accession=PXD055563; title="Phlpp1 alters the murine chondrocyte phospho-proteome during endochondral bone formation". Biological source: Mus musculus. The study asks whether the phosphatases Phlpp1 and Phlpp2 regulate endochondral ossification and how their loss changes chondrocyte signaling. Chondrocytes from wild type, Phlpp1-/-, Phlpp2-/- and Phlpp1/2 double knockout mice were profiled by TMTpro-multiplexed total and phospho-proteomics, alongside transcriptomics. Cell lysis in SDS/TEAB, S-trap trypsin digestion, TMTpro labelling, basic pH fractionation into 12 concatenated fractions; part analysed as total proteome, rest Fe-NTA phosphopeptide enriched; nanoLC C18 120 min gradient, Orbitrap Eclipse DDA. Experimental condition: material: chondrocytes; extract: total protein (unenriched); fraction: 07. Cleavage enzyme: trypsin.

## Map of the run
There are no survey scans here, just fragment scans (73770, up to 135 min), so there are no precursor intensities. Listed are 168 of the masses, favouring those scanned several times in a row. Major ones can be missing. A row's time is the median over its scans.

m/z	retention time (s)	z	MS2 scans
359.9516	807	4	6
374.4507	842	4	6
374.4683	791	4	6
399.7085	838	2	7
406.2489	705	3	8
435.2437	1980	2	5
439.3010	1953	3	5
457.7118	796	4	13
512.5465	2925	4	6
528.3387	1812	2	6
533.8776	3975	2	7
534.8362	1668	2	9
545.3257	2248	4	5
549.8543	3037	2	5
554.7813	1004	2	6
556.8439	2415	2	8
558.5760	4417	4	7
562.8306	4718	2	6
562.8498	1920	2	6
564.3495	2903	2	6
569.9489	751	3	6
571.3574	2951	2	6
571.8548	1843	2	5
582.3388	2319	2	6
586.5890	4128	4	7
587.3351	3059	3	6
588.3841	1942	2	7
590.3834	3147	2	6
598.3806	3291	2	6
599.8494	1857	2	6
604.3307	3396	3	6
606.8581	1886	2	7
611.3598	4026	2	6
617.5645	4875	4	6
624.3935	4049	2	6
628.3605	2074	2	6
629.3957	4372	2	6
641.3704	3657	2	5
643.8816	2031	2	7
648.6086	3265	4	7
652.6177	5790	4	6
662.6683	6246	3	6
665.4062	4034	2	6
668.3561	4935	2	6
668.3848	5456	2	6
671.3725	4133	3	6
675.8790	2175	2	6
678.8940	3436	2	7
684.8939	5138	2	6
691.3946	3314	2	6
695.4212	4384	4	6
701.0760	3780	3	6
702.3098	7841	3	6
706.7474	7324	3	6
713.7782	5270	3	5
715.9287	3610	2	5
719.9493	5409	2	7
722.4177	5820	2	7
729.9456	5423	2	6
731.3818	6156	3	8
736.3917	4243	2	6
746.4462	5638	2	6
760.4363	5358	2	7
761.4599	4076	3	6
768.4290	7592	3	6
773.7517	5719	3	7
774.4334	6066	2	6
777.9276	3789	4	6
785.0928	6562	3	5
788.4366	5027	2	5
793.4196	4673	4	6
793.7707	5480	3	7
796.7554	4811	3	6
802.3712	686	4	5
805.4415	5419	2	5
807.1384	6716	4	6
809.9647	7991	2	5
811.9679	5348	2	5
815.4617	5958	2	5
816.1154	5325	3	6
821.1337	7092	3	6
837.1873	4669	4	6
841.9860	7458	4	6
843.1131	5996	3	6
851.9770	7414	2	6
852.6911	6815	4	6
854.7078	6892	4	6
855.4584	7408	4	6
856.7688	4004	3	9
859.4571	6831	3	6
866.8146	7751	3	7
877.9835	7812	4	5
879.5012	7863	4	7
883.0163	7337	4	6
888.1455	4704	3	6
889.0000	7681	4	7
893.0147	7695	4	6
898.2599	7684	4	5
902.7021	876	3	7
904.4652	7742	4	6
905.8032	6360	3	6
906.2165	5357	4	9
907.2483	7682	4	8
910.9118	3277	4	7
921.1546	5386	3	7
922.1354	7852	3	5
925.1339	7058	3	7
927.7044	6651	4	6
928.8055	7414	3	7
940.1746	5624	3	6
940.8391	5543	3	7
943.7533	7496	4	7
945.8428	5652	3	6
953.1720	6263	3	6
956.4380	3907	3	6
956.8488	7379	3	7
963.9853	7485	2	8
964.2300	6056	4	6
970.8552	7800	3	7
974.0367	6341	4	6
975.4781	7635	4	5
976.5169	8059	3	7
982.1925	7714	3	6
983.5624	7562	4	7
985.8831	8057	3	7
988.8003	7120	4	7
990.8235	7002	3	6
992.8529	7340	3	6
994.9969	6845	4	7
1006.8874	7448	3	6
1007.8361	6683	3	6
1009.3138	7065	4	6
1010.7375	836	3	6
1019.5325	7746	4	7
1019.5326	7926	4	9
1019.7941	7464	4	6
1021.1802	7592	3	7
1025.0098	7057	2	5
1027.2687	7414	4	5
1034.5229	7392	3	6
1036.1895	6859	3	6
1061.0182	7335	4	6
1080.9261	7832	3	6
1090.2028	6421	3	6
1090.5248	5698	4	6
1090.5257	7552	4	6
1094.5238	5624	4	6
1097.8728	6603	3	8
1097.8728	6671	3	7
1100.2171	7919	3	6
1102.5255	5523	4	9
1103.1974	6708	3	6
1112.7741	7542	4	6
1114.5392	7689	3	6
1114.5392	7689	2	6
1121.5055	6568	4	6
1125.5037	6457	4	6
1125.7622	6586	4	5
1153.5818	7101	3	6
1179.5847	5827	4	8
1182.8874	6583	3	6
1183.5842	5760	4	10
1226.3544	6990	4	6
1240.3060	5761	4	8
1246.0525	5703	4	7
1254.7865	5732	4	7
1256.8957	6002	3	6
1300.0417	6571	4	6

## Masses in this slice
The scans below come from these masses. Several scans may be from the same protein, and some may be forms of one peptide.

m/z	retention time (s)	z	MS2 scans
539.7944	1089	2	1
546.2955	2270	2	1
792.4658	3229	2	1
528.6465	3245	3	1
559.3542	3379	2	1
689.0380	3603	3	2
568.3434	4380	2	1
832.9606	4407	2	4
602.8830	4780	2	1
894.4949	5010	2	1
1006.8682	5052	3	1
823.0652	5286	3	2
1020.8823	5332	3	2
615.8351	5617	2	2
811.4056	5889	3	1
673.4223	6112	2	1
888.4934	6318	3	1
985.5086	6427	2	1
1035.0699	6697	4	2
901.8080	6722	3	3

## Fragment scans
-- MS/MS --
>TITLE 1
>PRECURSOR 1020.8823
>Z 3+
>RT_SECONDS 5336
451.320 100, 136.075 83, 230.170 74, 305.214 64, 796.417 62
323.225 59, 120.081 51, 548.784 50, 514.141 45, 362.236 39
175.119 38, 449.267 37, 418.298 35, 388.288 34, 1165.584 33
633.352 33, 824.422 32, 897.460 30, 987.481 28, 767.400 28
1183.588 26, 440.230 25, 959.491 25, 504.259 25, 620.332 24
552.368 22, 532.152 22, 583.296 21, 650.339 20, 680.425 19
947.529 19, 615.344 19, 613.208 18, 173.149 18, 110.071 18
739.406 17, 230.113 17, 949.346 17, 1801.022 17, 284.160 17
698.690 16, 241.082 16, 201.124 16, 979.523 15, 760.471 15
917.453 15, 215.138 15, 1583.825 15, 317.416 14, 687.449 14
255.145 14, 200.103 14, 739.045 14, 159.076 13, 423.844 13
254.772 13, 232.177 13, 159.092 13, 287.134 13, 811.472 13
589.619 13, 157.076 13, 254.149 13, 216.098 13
Fragment matches: 451.320 is y1 +K[TMTpro], 552.368 is y2 +T, 680.425 is y3 +Q, 362.236 is b1 +[TMTpro]-G, 449.267 is b2 +S, 633.352 is b4 +PS, 796.417 is b5 +Y, 897.460 is b6 +T, 1183.588 is b9 +QAS, 615.344 is b4-H2O, 1165.584 is b9-H2O, 284.160 is internal PVS, 287.134 is internal QAS, 136.075 is immonium Y, 305.214 is intact tag
Rank 1: [TMTpro]-GSPSYTQASLGVLTPVSSSQEQTK[TMTpro], probability 90%
Source protein: Zinc finger transcription factor Trps1 (Trps1, V9GX74)

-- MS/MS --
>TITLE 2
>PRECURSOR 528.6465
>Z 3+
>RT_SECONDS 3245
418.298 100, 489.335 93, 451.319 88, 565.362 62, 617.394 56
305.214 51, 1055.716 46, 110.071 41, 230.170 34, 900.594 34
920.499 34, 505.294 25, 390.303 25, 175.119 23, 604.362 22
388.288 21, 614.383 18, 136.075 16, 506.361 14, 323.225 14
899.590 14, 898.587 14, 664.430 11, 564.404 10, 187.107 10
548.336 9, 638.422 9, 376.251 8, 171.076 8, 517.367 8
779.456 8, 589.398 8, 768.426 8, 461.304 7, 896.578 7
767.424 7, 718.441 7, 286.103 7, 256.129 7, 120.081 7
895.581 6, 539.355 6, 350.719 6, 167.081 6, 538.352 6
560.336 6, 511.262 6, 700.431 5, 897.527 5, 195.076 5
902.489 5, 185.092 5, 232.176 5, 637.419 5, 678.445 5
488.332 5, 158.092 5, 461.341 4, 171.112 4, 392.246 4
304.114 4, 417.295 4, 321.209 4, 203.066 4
Fragment matches: 451.319 is y1 +K[TMTpro], 565.362 is y2 +N, 664.430 is y3 +V, 779.456 is y4 +D, 418.298 is b1 +[TMTpro]-L, 489.335 is b2 +A, 617.394 is b3 +Q, 718.441 is b4 +T, 920.499 is b6 +SD, 548.336 is y2-NH3, 700.431 is b4-H2O, 902.489 is b6-H2O, 390.303 is a1, 461.341 is a2, 589.398 is a3, 203.066 is internal SD, 286.103 is internal TSD-H2O, 304.114 is internal TSD, 305.214 is intact tag
Rank 1: [TMTpro]-LAQTSDVNK[TMTpro], probability 99%
Source protein: Rho GTPase-activating protein 17 (Arhgap17, Q3UIA2)

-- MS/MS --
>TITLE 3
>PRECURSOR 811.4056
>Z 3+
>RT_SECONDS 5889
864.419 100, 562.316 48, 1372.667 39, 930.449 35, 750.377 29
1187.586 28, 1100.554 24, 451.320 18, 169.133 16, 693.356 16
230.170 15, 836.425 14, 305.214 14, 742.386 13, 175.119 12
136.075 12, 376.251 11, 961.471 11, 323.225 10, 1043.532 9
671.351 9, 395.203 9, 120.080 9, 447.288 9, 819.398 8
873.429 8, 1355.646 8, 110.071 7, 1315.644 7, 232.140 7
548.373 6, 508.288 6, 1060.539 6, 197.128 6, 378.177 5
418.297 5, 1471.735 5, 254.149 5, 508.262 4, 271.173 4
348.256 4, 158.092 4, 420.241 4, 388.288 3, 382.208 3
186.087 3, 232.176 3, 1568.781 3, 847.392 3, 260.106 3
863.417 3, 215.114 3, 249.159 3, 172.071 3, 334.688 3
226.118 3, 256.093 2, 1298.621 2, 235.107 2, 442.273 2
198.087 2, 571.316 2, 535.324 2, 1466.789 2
Fragment matches: 175.119 is y1 +R, 232.140 is y2 +G, 395.203 is y3 +Y, 508.288 is y4 +L, 671.351 is y5 +Y, 742.386 is y6 +A, 873.429 is y7 +M, 930.449 is y8 +G, 1043.532 is y9 +L, 1100.554 is y10 +G, 1187.586 is y11 +S, 1315.644 is y12 +Q, 1372.667 is y13 +G, 1471.735 is y14 +V, 1568.781 is y15 +P, 376.251 is b1 +[TMTpro]-A, 447.288 is b2 +A, 562.316 is b3 +D, 693.356 is b4 +M, 750.377 is b5 +G, 864.419 is b6 +N, 961.471 is b7 +P, 1060.539 is b8 +V, 158.092 is y1-NH3, 215.114 is y2-NH3, 378.177 is y3-NH3, 1298.621 is y12-NH3, 1355.646 is y13-NH3, 847.392 is b6-NH3, 348.256 is a1, 836.425 is a6, 169.133 is internal PV-CO, 172.071 is internal GN, 186.087 is internal GQ, 197.128 is internal PV, 235.107 is internal AY, 254.149 is internal PVG, 260.106 is internal GMA, 382.208 is internal PVGQ, 136.075 is immonium Y, 305.214 is intact tag
Rank 1: [TMTpro]-AADMGNPVGQSGLGMAYLYGR, probability 99%
Source protein: Isoform 2 of Protein sel-1 homolog 1 (Sel1l, Q9Z2G6-2) (or a close relative)

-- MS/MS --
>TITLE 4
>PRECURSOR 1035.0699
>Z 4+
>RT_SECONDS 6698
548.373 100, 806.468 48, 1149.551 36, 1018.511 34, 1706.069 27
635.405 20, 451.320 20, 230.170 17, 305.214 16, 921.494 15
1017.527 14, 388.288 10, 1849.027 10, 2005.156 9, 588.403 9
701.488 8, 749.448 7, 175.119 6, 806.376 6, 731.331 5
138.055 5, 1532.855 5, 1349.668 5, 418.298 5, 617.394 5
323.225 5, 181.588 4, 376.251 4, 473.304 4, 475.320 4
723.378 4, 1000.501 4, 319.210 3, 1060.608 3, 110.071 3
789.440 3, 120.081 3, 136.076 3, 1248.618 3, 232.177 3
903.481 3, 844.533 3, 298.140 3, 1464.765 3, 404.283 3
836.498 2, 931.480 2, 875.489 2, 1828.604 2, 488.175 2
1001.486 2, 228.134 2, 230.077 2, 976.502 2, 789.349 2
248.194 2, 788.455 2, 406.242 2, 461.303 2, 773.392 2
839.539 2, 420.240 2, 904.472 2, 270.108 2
Fragment matches: 175.119 is y1 +R, 723.378 is y7, 1149.551 is y11, 1248.618 is y12 +V, 1349.668 is y13 +T, 376.251 is b1 +[TMTpro]-A, 475.320 is b2 +V, 588.403 is b3 +L, 701.488 is b4 +I, 1706.069 is b11, 1060.608 is b15++, 844.533 is b11-H2O++, 298.140 is internal PAE, 120.081 is immonium F, 305.214 is intact tag
Rank 1: [TMTpro]-AVLITDGSVLK[TMTpro]PDSDQQVSILTVPAEESGSFAVR, probability 90%
Source protein: Rab proteins geranylgeranyltransferase component A 1 (Chm, Q9QXG2)

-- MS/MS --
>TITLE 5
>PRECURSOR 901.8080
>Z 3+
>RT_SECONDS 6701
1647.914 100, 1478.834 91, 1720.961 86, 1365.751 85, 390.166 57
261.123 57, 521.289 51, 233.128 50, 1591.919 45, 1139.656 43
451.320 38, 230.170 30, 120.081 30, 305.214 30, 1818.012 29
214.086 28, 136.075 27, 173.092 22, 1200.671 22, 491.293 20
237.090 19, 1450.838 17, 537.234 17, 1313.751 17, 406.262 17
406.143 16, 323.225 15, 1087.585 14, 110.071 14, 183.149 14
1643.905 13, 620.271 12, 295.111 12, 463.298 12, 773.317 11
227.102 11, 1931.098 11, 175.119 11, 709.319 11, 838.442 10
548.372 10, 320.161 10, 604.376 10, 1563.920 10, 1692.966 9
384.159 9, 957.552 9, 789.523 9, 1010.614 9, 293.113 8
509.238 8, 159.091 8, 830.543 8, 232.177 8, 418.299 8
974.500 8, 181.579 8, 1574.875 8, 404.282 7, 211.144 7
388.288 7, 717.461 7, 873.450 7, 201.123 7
Fragment matches: 237.090 is y2 +M[Oxidation]A, 384.159 is y3 +F, 773.317 is y6 +PYE, 406.262 is b1 +[TMTpro]-T, 521.289 is b2 +N[Deamidated], 1010.614 is b4 +GK[TMTpro], 1139.656 is b5 +E, 1365.751 is b7 +PE, 1478.834 is b8 +L, 1591.919 is b9 +L, 1720.961 is b10 +E, 1818.012 is b11 +P, 1931.098 is b12 +I, 173.092 is y2-CH4SO, 320.161 is y3-CH4SO, 709.319 is y6-CH4SO, 1450.838 is a8, 1563.920 is a9, 1692.966 is a10, 183.149 is internal PI-CO, 211.144 is internal PI, 227.102 is internal EP, 233.128 is internal PY-CO, 261.123 is internal PY, 293.113 is internal YE, 295.111 is internal FM[Oxidation], 390.166 is internal PYE, 537.234 is internal PYEF, 120.081 is immonium F, 136.075 is immonium Y, 305.214 is intact tag
Rank 1: [TMTpro]-TN[Deamidated]GK[TMTpro]EPELLEPIPYEFM[Oxidation]A, probability 99%
Source protein: Large ribosomal subunit protein eL21 (Rpl21, O09167)

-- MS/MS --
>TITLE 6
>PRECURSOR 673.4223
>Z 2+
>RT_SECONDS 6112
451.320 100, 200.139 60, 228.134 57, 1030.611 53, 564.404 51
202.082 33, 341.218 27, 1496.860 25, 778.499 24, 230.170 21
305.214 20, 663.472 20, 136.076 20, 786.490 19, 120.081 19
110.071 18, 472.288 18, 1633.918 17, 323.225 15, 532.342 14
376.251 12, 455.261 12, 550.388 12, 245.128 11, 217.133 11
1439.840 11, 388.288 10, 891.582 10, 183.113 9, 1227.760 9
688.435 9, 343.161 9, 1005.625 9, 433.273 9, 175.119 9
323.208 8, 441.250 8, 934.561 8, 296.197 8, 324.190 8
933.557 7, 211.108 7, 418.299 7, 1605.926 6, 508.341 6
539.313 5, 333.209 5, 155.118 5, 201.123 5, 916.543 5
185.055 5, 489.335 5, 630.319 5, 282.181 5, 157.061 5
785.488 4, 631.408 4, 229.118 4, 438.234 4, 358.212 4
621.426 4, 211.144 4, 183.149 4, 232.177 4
Fragment matches: 451.320 is y1 +K[TMTpro], 564.404 is y2 +I, 663.472 is y3 +V, 778.499 is y4 +D, 891.582 is y5 +L, 1005.625 is y6 +N, 228.134 is b2 +NL, 341.218 is b3 +L, 455.261 is b4 +N, 211.108 is b2-NH3, 323.208 is b3-H2O, 324.190 is b3-NH3, 438.234 is b4-NH3, 200.139 is a2, 201.123 is internal LD-CO, 229.118 is internal LD, 343.161 is internal NLD, 305.214 is intact tag
Rank 1: NLLNLDVIK[TMTpro], probability 99%
Source protein: WD repeat domain 36 (Wdr36, Q3TAQ9)

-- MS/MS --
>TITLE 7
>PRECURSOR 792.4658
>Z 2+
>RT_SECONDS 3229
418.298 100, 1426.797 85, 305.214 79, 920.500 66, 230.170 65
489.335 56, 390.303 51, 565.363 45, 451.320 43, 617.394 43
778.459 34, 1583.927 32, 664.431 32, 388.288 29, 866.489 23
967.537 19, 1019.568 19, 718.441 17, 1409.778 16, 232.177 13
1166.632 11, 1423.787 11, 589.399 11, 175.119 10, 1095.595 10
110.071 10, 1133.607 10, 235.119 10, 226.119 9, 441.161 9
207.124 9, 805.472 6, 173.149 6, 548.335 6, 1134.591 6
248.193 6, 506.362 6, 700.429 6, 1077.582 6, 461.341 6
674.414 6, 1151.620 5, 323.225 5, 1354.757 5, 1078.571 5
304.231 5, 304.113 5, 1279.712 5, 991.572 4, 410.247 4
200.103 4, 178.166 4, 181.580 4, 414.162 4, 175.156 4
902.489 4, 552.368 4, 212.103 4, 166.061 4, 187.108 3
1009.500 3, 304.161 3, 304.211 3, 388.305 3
Same neutral mass as scan 2, in a different charge state and at about the same time. The peaks in common include that scan's b1, b2, b3, b4, b6, y1, y2 and y3.
Fragment matches: 451.320 is y1 +K[TMTpro], 565.363 is y2 +N, 664.431 is y3 +V, 866.489 is y5 +SD, 967.537 is y6 +T, 1095.595 is y7 +Q, 1166.632 is y8 +A, 418.298 is b1 +[TMTpro]-L, 489.335 is b2 +A, 617.394 is b3 +Q, 718.441 is b4 +T, 805.472 is b5 +S, 920.500 is b6 +D, 1019.568 is b7 +V, 1133.607 is b8 +N, 548.335 is y2-NH3, 1077.582 is y7-H2O, 1078.571 is y7-NH3, 700.429 is b4-H2O, 902.489 is b6-H2O, 390.303 is a1, 461.341 is a2, 589.399 is a3, 991.572 is a7, 1583.927 is parent, 200.103 is internal AQ, 304.113 is internal TSD, 305.214 is intact tag
Rank 1: [TMTpro]-LAQTSDVNK[TMTpro], probability 99%
Source protein: Rho GTPase-activating protein 17 (Arhgap17, Q3UIA2)

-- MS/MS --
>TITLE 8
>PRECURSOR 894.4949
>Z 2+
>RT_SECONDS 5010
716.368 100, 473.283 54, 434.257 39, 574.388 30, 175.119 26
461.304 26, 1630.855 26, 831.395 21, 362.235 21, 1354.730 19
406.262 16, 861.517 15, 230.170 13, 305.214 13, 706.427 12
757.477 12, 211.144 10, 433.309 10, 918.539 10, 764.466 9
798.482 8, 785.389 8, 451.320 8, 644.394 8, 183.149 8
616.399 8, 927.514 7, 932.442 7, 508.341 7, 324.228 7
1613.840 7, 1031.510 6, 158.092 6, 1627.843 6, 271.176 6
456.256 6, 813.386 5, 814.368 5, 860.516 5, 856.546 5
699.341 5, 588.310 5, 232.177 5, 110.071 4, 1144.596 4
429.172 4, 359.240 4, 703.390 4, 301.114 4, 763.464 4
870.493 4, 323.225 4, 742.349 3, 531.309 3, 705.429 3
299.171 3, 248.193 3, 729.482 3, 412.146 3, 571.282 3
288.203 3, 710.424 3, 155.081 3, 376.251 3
Fragment matches: 175.119 is y1 +R, 288.203 is y2 +L, 359.240 is y3 +A, 473.283 is y4 +N, 588.310 is y5 +D, 716.368 is y7 +GA, 831.395 is y8 +N[Deamidated], 932.442 is y9 +T, 1031.510 is y10 +V, 1144.596 is y11 +L, 1354.730 is y13 +PL, 434.257 is b1 +[TMTpro]-E, 531.309 is b2 +P, 644.394 is b3 +L, 757.477 is b4 +L, 856.546 is b5 +V, 158.092 is y1-NH3, 271.176 is y2-NH3, 456.256 is y4-NH3, 571.282 is y5-NH3, 699.341 is y7-NH3, 813.386 is y8-H2O, 814.368 is y8-NH3, 406.262 is a1, 616.399 is a3, 729.482 is a4, 183.149 is internal PL-CO, 211.144 is internal PL, 299.171 is internal NAL, 301.114 is internal ADN, 324.228 is internal PLL, 305.214 is intact tag
Rank 1: [TMTpro]-EPLLVTN[Deamidated]GADNALR, probability 99%
Source protein: WD repeat domain 36 (Wdr36, Q3TAQ9)

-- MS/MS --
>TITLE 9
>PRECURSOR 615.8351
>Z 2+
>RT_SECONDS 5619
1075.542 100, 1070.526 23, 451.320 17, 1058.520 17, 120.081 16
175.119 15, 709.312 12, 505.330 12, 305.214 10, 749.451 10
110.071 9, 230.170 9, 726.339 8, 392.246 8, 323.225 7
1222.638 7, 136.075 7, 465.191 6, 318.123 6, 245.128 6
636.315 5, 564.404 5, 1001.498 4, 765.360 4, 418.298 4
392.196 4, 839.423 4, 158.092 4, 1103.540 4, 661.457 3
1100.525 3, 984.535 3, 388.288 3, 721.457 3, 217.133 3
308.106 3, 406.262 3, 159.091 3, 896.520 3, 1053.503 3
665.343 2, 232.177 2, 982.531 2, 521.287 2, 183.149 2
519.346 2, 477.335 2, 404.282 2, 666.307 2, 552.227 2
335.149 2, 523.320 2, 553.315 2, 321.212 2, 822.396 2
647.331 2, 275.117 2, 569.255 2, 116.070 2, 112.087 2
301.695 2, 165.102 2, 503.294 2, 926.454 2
Fragment matches: 175.119 is y1 +R, 335.149 is y2 +C[Carbamidomethyl], 726.339 is y5 +PFF, 839.423 is y6 +L, 392.246 is b1 +[TMTpro]-S, 505.330 is b2 +L, 749.451 is b4 +PF, 896.520 is b5 +F, 158.092 is y1-NH3, 318.123 is y2-NH3, 465.191 is y3-NH3, 709.312 is y5-NH3, 822.396 is y6-NH3, 477.335 is a2, 721.457 is a4, 392.196 is internal PFF, 552.227 is internal PFFC[Carbamidomethyl], 112.087 is immonium R-NH3, 120.081 is immonium F, 305.214 is intact tag
Rank 1: [TMTpro]-SLPFFC[Carbamidomethyl]R, probability 99%
Source protein: Riboflavin kinase (Rfk, Q8CFV9)

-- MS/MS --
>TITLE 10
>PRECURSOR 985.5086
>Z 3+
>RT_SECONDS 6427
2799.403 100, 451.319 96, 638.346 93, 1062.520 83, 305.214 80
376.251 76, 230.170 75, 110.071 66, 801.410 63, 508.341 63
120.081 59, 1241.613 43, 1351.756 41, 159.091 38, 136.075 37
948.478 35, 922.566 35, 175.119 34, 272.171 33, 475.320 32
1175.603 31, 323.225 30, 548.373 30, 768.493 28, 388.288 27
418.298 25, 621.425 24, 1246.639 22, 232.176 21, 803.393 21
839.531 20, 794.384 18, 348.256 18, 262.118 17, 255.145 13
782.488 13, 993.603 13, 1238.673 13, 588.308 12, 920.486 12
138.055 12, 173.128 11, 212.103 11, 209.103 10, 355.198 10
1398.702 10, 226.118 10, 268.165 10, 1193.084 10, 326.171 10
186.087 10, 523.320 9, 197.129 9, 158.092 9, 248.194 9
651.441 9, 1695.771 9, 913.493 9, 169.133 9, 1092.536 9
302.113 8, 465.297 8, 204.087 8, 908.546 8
Fragment matches: 451.319 is y1 +K[TMTpro], 508.341 is y2 +G, 621.425 is y3 +L, 768.493 is y4 +F, 839.531 is y5 +A, 376.251 is b1 +[TMTpro]-A, 523.320 is b2 +F, 638.346 is b3 +D, 801.410 is b4 +Y, 948.478 is b5 +F, 1062.520 is b6 +N, 1175.603 is b7 +L, 1246.639 is b8 +A, 922.566 is y6-CH4SO, 993.603 is y7-CH4SO, 348.256 is a1, 920.486 is a5, 158.092 is internal AN-CO, 186.087 is internal AN, 209.103 is internal HA, 262.118 is internal FN, 110.071 is immonium H, 120.081 is immonium F, 136.075 is immonium Y, 305.214 is intact tag
Rank 1: [TMTpro]-AFDYFNLAANAGNSHAM[Oxidation]AFLGK[TMTpro], probability 99%
Source protein: Isoform 2 of Protein sel-1 homolog 1 (Sel1l, Q9Z2G6-2) (or a close relative)

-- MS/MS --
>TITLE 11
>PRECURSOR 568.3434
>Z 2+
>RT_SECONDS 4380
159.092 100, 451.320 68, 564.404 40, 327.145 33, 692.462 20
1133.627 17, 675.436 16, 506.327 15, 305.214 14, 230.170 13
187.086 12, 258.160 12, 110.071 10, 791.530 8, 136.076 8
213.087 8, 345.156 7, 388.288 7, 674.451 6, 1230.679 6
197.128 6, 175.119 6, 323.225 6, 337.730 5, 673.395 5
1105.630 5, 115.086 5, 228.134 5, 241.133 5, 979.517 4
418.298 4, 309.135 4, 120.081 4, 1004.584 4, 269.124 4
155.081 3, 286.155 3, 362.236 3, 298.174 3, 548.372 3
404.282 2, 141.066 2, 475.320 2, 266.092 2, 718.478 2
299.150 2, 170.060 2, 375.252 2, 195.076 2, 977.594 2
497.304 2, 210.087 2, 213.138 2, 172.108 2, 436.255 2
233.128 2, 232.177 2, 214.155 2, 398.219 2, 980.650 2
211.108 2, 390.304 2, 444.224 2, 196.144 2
Fragment matches: 451.320 is y1 +K[TMTpro], 564.404 is y2 +L, 692.462 is y3 +Q, 791.530 is y4 +V, 345.156 is b3 +GTW, 444.224 is b4 +V, 674.451 is y3-H2O, 675.436 is y3-NH3, 141.066 is b2-H2O, 327.145 is b3-H2O, 228.134 is internal VQ, 258.160 is internal WV-CO, 286.155 is internal WV, 159.092 is immonium W, 305.214 is intact tag
Rank 1: GTWVQLK[TMTpro], probability 99%
Source protein: Large ribosomal subunit protein eL21 (Rpl21, O09167)

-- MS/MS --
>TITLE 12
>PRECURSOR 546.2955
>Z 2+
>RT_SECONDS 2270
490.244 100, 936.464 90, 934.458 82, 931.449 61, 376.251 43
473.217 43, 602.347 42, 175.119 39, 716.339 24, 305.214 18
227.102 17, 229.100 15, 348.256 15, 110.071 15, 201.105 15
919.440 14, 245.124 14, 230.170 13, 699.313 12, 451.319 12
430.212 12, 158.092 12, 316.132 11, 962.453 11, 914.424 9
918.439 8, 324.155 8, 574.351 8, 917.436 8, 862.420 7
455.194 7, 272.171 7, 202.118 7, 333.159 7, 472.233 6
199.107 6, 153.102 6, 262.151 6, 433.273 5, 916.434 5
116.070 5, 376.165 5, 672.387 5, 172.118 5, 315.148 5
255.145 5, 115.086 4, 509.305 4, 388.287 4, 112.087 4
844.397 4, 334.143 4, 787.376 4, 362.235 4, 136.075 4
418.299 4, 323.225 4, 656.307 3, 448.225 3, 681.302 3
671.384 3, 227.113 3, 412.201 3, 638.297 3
Fragment matches: 175.119 is y1 +R, 262.151 is y2 +S, 490.244 is y4 +PM, 716.339 is y6 +PE, 376.251 is b1 +[TMTpro]-A, 602.347 is b3 +PE, 158.092 is y1-NH3, 245.124 is y2-NH3, 376.165 is y3-NH3, 472.233 is y4-H2O, 473.217 is y4-NH3, 699.313 is y6-NH3, 348.256 is a1, 574.351 is a3, 316.132 is internal PMS, 324.155 is internal PEP, 455.194 is internal PEPM, 112.087 is immonium R-NH3, 305.214 is intact tag
Rank 1: [TMTpro]-APEPMSR, probability 80%
Source protein: Septin-9 (Septin9, Q80UG5), if the peptide is right

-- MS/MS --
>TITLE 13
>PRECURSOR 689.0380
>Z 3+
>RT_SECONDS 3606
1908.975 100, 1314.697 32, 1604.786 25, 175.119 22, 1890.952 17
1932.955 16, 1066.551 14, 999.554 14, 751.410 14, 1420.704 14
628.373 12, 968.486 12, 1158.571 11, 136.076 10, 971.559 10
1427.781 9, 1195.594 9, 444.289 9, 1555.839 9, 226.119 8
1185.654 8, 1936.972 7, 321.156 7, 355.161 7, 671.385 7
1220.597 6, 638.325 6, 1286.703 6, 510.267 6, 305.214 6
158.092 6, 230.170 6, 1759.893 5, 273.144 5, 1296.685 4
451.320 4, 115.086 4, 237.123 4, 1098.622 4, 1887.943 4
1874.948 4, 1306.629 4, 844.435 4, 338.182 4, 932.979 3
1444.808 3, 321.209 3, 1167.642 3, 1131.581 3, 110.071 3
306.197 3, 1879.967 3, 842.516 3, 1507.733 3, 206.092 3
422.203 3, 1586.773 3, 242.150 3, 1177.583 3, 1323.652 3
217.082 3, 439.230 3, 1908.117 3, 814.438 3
Fragment matches: 175.119 is y1 +R, 338.182 is y2 +Y, 439.230 is y3 +T, 510.267 is y4 +A, 638.325 is y5 +Q, 751.410 is y6 +L, 1066.551 is y9 +VSE, 1195.594 is y10 +E, 1323.652 is y11 +Q, 1420.704 is y12 +P, 1507.733 is y13 +S, 1604.786 is y14 +P, 999.554 is b6, 1098.622 is b7 +V, 1185.654 is b8 +S, 1314.697 is b9 +E, 1427.781 is b10 +L, 1555.839 is b11 +Q, 158.092 is y1-NH3, 321.156 is y2-NH3, 422.203 is y3-NH3, 1177.583 is y10-H2O, 1306.629 is y11-NH3, 1586.773 is y14-H2O, 628.373 is b3-NH3, 1167.642 is b8-H2O, 1296.685 is b9-H2O, 971.559 is a6, 1286.703 is a9, 217.082 is internal SE, 226.119 is internal PQ, 242.150 is internal LQ, 355.161 is internal PQE, 136.076 is immonium Y, 305.214 is intact tag
Rank 1: [TMTpro]-RPSPQEVSELQATYR, probability 99%
Source protein: Activating signal cointegrator 1 (Trip4, Q9QXN3)

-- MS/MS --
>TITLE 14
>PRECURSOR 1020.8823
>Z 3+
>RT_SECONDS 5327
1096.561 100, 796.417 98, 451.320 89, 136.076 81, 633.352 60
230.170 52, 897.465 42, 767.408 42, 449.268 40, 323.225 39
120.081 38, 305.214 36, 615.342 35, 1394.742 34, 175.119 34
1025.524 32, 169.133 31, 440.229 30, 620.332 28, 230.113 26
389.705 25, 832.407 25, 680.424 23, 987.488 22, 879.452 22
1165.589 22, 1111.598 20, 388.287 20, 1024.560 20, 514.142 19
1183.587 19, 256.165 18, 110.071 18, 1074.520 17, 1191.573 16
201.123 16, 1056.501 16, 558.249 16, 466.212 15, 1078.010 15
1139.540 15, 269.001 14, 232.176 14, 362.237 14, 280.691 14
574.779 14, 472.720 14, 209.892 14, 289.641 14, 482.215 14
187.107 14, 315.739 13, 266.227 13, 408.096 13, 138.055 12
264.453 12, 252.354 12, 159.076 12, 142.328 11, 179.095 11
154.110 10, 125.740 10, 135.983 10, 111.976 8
The same precursor as scan 1 and at about the same time. Recurring here: scan 1's b1, b2, b4, b5, b6, b9, y1 and y3.
Fragment matches: 451.320 is y1 +K[TMTpro], 680.424 is y3 +QT, 1024.560 is y6 +SQE, 1111.598 is y7 +S, 1394.742 is y10 +PVS, 362.237 is b1 +[TMTpro]-G, 449.268 is b2 +S, 633.352 is b4 +PS, 796.417 is b5 +Y, 897.465 is b6 +T, 1025.524 is b7 +Q, 1096.561 is b8 +A, 1183.587 is b9 +S, 615.342 is b4-H2O, 879.452 is b6-H2O, 1165.589 is b9-H2O, 159.076 is internal AS, 187.107 is internal VS, 201.123 is internal SL, 230.113 is internal TQ, 136.076 is immonium Y, 305.214 is intact tag
Rank 1: [TMTpro]-GSPSYTQASLGVLTPVSSSQEQTK[TMTpro], probability 99%
Source protein: Zinc finger transcription factor Trps1 (Trps1, V9GX74)

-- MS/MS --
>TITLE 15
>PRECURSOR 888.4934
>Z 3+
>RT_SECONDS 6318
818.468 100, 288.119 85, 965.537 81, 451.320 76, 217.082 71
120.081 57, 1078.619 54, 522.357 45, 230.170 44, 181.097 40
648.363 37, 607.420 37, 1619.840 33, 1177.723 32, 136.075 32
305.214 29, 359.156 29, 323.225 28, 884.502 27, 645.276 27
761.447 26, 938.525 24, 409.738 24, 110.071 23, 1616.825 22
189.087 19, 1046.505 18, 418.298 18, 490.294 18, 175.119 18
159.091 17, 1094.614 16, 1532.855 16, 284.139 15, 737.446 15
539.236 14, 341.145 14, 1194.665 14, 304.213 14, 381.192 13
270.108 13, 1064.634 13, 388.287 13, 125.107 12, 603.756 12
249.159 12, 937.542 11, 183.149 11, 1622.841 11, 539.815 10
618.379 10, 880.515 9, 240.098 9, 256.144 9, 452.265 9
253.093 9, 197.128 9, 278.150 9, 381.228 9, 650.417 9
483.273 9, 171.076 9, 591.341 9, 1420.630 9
Fragment matches: 451.320 is y1 +K[TMTpro], 522.357 is y2 +A, 650.417 is y3 +Q, 737.446 is y4 +S, 938.525 is y6 +NS, 1094.614 is y8 +GV, 490.294 is b2 +[TMTpro]-GQ, 591.341 is b3 +T, 648.363 is b4 +G, 761.447 is b5 +L, 818.468 is b6 +G, 965.537 is b7 +F, 1078.619 is b8 +L, 937.542 is a7, 120.081 is immonium F, 136.075 is immonium Y, 305.214 is intact tag
Rank 1: [TMTpro]-GQTGLGFLYASGLGVNSSQAK[TMTpro], probability 99%
Source protein: Isoform 2 of Protein sel-1 homolog 1 (Sel1l, Q9Z2G6-2) (or a close relative)

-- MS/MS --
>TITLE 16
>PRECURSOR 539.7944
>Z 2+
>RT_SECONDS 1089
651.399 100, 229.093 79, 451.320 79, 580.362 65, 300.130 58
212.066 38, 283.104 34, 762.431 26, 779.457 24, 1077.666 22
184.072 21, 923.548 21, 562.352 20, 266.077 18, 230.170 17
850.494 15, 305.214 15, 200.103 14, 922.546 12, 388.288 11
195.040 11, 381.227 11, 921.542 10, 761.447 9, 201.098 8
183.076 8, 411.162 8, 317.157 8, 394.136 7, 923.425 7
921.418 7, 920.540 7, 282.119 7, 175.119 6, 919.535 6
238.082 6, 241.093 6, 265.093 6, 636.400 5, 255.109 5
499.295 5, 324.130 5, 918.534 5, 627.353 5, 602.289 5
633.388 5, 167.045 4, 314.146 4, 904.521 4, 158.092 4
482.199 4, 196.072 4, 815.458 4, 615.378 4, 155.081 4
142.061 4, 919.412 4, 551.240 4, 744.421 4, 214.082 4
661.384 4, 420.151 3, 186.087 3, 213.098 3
Fragment matches: 451.320 is y1 +K[TMTpro], 580.362 is y2 +E, 651.399 is y3 +A, 779.457 is y4 +Q, 850.494 is y5 +A, 229.093 is b2 +NN, 300.130 is b3 +A, 562.352 is y2-H2O, 633.388 is y3-H2O, 761.447 is y4-H2O, 762.431 is y4-NH3, 381.227 is y4-H2O++, 212.066 is b2-NH3, 282.119 is b3-H2O, 283.104 is b3-NH3, 411.162 is b4-NH3, 482.199 is b5-NH3, 201.098 is a2, 158.092 is internal NA-CO, 186.087 is internal NA, 200.103 is internal AQ, 314.146 is internal NAQ, 305.214 is intact tag
Rank 1: NNAQAEK[TMTpro], probability 99%
Source protein: Zinc finger transcription factor Trps1 (Trps1, V9GX74)

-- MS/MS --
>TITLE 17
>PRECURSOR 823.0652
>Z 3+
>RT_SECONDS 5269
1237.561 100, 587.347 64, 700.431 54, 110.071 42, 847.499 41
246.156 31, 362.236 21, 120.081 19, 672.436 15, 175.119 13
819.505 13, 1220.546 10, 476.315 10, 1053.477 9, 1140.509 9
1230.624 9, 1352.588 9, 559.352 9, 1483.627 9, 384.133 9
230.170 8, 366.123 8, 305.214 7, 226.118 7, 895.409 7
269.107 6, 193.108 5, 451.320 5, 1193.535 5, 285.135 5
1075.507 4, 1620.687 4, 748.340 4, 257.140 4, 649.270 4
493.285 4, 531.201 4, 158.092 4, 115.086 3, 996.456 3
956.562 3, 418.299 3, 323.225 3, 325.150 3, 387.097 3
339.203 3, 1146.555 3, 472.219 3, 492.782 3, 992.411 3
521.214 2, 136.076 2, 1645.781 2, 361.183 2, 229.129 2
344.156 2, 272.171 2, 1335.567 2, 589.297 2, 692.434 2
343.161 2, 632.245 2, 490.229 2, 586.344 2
Fragment matches: 175.119 is y1 +R, 246.156 is y2 +A, 361.183 is y3 +D, 521.214 is y4 +C[Carbamidomethyl], 649.270 is y5 +Q, 748.340 is y6 +V, 895.409 is y7 +F, 996.456 is y8 +T, 1053.477 is y9 +G, 1140.509 is y10 +S, 1237.561 is y11 +P, 1352.588 is y12 +D, 1483.627 is y13 +M, 1620.687 is y14 +H, 362.236 is b1 +[TMTpro]-G, 587.347 is b3 +PQ, 700.431 is b4 +L, 847.499 is b5 +F, 492.782 is b6++ +H, 1230.624 is b8 +MD, 158.092 is y1-NH3, 229.129 is y2-NH3, 344.156 is y3-NH3, 632.245 is y5-NH3, 1220.546 is y11-NH3, 1335.567 is y12-NH3, 559.352 is a3, 672.436 is a4, 819.505 is a5, 226.118 is internal PQ, 257.140 is internal FH-CO, 269.107 is internal HM, 285.135 is internal FH, 339.203 is internal PQL, 343.161 is internal PSGT, 384.133 is internal HMD, 490.229 is internal PSGTF, 531.201 is internal FHMD, 589.297 is internal PSGTFV, 110.071 is immonium H, 120.081 is immonium F, 305.214 is intact tag
Rank 1: [TMTpro]-GPQLFHMDPSGTFVQC[Carbamidomethyl]DAR, probability 99%
Source protein: Proteasome subunit alpha type-5 (Psma5, Q9Z2U1)

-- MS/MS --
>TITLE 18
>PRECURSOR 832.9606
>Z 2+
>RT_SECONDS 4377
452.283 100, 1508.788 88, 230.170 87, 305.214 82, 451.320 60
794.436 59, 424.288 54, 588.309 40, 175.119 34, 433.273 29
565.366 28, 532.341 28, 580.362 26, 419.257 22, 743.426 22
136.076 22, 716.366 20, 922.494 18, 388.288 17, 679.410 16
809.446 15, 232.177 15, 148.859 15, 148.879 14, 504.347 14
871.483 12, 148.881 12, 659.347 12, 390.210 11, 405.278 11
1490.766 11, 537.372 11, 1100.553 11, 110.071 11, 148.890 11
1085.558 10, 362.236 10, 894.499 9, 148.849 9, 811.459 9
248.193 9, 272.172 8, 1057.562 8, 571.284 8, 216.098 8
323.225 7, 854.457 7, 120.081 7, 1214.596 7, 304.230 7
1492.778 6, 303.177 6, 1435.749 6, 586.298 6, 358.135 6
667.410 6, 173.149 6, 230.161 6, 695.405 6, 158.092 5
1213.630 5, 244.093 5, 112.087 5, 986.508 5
Fragment matches: 451.320 is y1 +K[TMTpro], 580.362 is y2 +E, 743.426 is y3 +Y, 871.483 is y4 +Q, 986.508 is y5 +D, 1100.553 is y6 +N, 1213.630 is y7 +I, 452.283 is b1 +[TMTpro]-F, 565.366 is b2 +I, 679.410 is b3 +N, 794.436 is b4 +D, 922.494 is b5 +Q, 1085.558 is b6 +Y, 1214.596 is b7 +E, 854.457 is y4-NH3, 424.288 is a1, 537.372 is a2, 894.499 is a5, 1057.562 is a6, 358.135 is internal NDQ, 120.081 is immonium F, 136.076 is immonium Y, 305.214 is intact tag
Rank 1: [TMTpro]-FINDQYEK[TMTpro], probability 99%
Source protein: Septin-9 (Septin9, Q80UG5)

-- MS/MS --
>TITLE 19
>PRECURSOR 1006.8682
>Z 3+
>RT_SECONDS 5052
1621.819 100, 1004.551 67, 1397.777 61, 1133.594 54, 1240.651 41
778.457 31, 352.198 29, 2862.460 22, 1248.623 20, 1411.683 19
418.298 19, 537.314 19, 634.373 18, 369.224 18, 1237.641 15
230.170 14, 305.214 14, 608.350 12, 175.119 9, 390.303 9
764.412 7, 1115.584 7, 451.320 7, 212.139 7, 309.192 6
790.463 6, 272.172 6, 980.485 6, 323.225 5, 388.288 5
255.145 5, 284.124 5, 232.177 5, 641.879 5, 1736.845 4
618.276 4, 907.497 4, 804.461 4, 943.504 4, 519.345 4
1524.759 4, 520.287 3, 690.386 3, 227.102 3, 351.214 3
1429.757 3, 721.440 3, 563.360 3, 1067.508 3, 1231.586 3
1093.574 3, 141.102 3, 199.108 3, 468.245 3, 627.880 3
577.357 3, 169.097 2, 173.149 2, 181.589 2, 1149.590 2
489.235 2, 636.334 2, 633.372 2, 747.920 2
Fragment matches: 175.119 is y1 +R, 272.172 is y2 +P, 369.224 is y3 +P, 537.314 is y5 +PA, 608.350 is y6 +A, 721.440 is y7 +L, 778.457 is y8 +G, 907.497 is y9 +E, 1004.551 is y10 +P, 1133.594 is y11 +E, 1248.623 is y12 +D, 1411.683 is y13 +Y, 1524.759 is y14 +I, 1621.819 is y15 +P, 1736.845 is y16 +D, 418.298 is b1 +[TMTpro]-L, 519.345 is b2 +T, 634.373 is b3 +D, 577.357 is b5++ +SK[TMTpro], 641.879 is b6++ +E, 1397.777 is b7 +D, 747.920 is b8++ +P, 804.461 is b9++ +I, 943.504 is b11++ +YD, 1149.590 is b15++, 255.145 is y2-NH3, 351.214 is y3-H2O, 352.198 is y3-NH3, 520.287 is y5-NH3, 1115.584 is y11-H2O, 1231.586 is y12-NH3, 633.372 is b6-NH3++, 690.386 is b7-H2O++, 390.303 is a1, 141.102 is internal AP-CO, 169.097 is internal AP, 199.108 is internal EP-CO, 227.102 is internal EP, 284.124 is internal PEG, 468.245 is internal PEGLA, 489.235 is internal DPIY, 618.276 is internal PIYDE, 764.412 is internal DSK[TMTpro]E, 305.214 is intact tag
Rank 1: [TMTpro]-LTDSK[TMTpro]EDPIYDEPEGLAPAPPR, probability 99%
Source protein: Docking protein 1 (Dok1, P97465)

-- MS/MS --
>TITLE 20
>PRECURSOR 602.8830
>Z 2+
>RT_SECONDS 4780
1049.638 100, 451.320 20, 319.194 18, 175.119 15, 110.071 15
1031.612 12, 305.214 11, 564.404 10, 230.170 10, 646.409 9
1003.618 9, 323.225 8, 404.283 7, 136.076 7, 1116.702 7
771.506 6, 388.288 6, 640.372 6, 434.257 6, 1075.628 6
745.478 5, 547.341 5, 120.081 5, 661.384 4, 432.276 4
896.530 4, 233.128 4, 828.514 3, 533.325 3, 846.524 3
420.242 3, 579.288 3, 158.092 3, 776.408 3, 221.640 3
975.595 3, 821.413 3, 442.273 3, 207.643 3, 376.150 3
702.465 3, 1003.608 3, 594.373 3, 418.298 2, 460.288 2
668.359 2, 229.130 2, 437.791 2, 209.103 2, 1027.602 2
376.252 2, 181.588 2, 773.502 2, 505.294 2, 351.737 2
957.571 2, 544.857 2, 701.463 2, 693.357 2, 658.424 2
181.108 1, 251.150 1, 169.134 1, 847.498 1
Fragment matches: 175.119 is y1 +R, 460.288 is y4 +TIA, 658.424 is y6 +VV, 771.506 is y7 +L, 434.257 is b1 +[TMTpro]-E, 547.341 is b2 +L, 646.409 is b3 +V, 745.478 is b4 +V, 846.524 is b5 +T, 158.092 is y1-NH3, 229.130 is y2-NH3, 442.273 is y4-H2O, 221.640 is y4-H2O++, 828.514 is b5-H2O, 594.373 is parent-NH3++, 305.214 is intact tag
Rank 1: [TMTpro]-ELVVTIAR, probability 99%
Source protein: PIH1 domain-containing protein 1 (Pih1d1, Q9CQJ2)

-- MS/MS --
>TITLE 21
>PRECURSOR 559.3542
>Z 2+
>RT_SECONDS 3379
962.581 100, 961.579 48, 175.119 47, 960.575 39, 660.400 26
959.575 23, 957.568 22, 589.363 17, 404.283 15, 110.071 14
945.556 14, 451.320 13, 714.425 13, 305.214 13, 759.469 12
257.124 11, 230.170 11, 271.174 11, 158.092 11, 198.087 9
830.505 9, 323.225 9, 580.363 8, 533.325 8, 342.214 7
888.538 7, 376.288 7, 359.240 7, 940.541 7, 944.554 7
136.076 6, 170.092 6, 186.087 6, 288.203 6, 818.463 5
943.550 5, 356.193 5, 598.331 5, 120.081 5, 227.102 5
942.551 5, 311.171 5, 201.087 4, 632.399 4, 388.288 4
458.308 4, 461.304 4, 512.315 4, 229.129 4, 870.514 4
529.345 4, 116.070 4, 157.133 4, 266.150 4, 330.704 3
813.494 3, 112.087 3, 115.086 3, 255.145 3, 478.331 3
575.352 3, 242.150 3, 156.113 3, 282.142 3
Fragment matches: 175.119 is y1 +R, 288.203 is y2 +L, 359.240 is y3 +A, 458.308 is y4 +V, 529.345 is y5 +A, 714.425 is y7 +GQ, 404.283 is b1 +[TMTpro]-V, 461.304 is b2 +G, 589.363 is b3 +Q, 660.400 is b4 +A, 759.469 is b5 +V, 830.505 is b6 +A, 158.092 is y1-NH3, 271.174 is y2-NH3, 342.214 is y3-NH3, 512.315 is y5-NH3, 376.288 is a1, 242.150 is internal AVA, 257.124 is internal GQA, 356.193 is internal GQAV, 112.087 is immonium R-NH3, 305.214 is intact tag
Rank 1: [TMTpro]-VGQAVALR, probability 99%
Source protein: C-terminal-binding protein 1 (Ctbp1, O88712)

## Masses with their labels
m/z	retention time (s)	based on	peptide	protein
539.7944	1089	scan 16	NNAQAEK[TMTpro]	Trps1
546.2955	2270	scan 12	[TMTpro]-APEPMSR (uncertain)	Septin9, if the peptide is right
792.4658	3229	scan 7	[TMTpro]-LAQTSDVNK[TMTpro]	Arhgap17
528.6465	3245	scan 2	[TMTpro]-LAQTSDVNK[TMTpro]	Arhgap17
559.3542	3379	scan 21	[TMTpro]-VGQAVALR	Ctbp1
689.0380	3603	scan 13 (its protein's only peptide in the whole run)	[TMTpro]-RPSPQEVSELQATYR	Trip4 (rests on one peptide)
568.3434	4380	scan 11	GTWVQLK[TMTpro]	Rpl21
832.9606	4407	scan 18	[TMTpro]-FINDQYEK[TMTpro]	Septin9
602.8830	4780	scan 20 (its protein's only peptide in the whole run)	[TMTpro]-ELVVTIAR	Pih1d1 (rests on one peptide)
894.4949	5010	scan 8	[TMTpro]-EPLLVTN[Deamidated]GADNALR	Wdr36
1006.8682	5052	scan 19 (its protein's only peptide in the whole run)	[TMTpro]-LTDSK[TMTpro]EDPIYDEPEGLAPAPPR	Dok1 (rests on one peptide)
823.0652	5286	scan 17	[TMTpro]-GPQLFHMDPSGTFVQC[Carbamidomethyl]DAR	Psma5
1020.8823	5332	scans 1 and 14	[TMTpro]-GSPSYTQASLGVLTPVSSSQEQTK[TMTpro]	Trps1
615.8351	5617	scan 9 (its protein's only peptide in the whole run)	[TMTpro]-SLPFFC[Carbamidomethyl]R	Rfk (rests on one peptide)
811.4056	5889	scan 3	[TMTpro]-AADMGNPVGQSGLGMAYLYGR	Sel1l (or a close relative)
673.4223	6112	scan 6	NLLNLDVIK[TMTpro]	Wdr36
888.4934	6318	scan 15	[TMTpro]-GQTGLGFLYASGLGVNSSQAK[TMTpro]	Sel1l (or a close relative)
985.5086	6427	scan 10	[TMTpro]-AFDYFNLAANAGNSHAM[Oxidation]AFLGK[TMTpro]	Sel1l (or a close relative)
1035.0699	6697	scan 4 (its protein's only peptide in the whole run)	[TMTpro]-AVLITDGSVLK[TMTpro]PDSDQQVSILTVPAEESGSFAVR	Chm (rests on one peptide)
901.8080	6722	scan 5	[TMTpro]-TN[Deamidated]GK[TMTpro]EPELLEPIPYEFM[Oxidation]A	Rpl21

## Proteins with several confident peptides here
- Scans 1, 14 and 16: 2 peptides of Zinc finger transcription factor Trps1 (Trps1, V9GX74). These scans cover residues 806-829 and 1273-1279 of its 1285 residues.
- Scans 3, 10 and 15: 3 peptides of Isoform 2 of Protein sel-1 homolog 1 (Sel1l, Q9Z2G6-2). These scans cover residues 203-223, 343-364 and 387-407 of its 740 residues. Each could also come from a close relative.
- Scans 5 and 11: 2 peptides of Large ribosomal subunit protein eL21 (Rpl21, O09167). These scans cover residues 123-129 and 143-160 of its 160 residues.
- Scans 6 and 8: 2 peptides of WD repeat domain 36 (Wdr36, Q3TAQ9). These scans cover residues 292-305 and 712-720 of its 899 residues.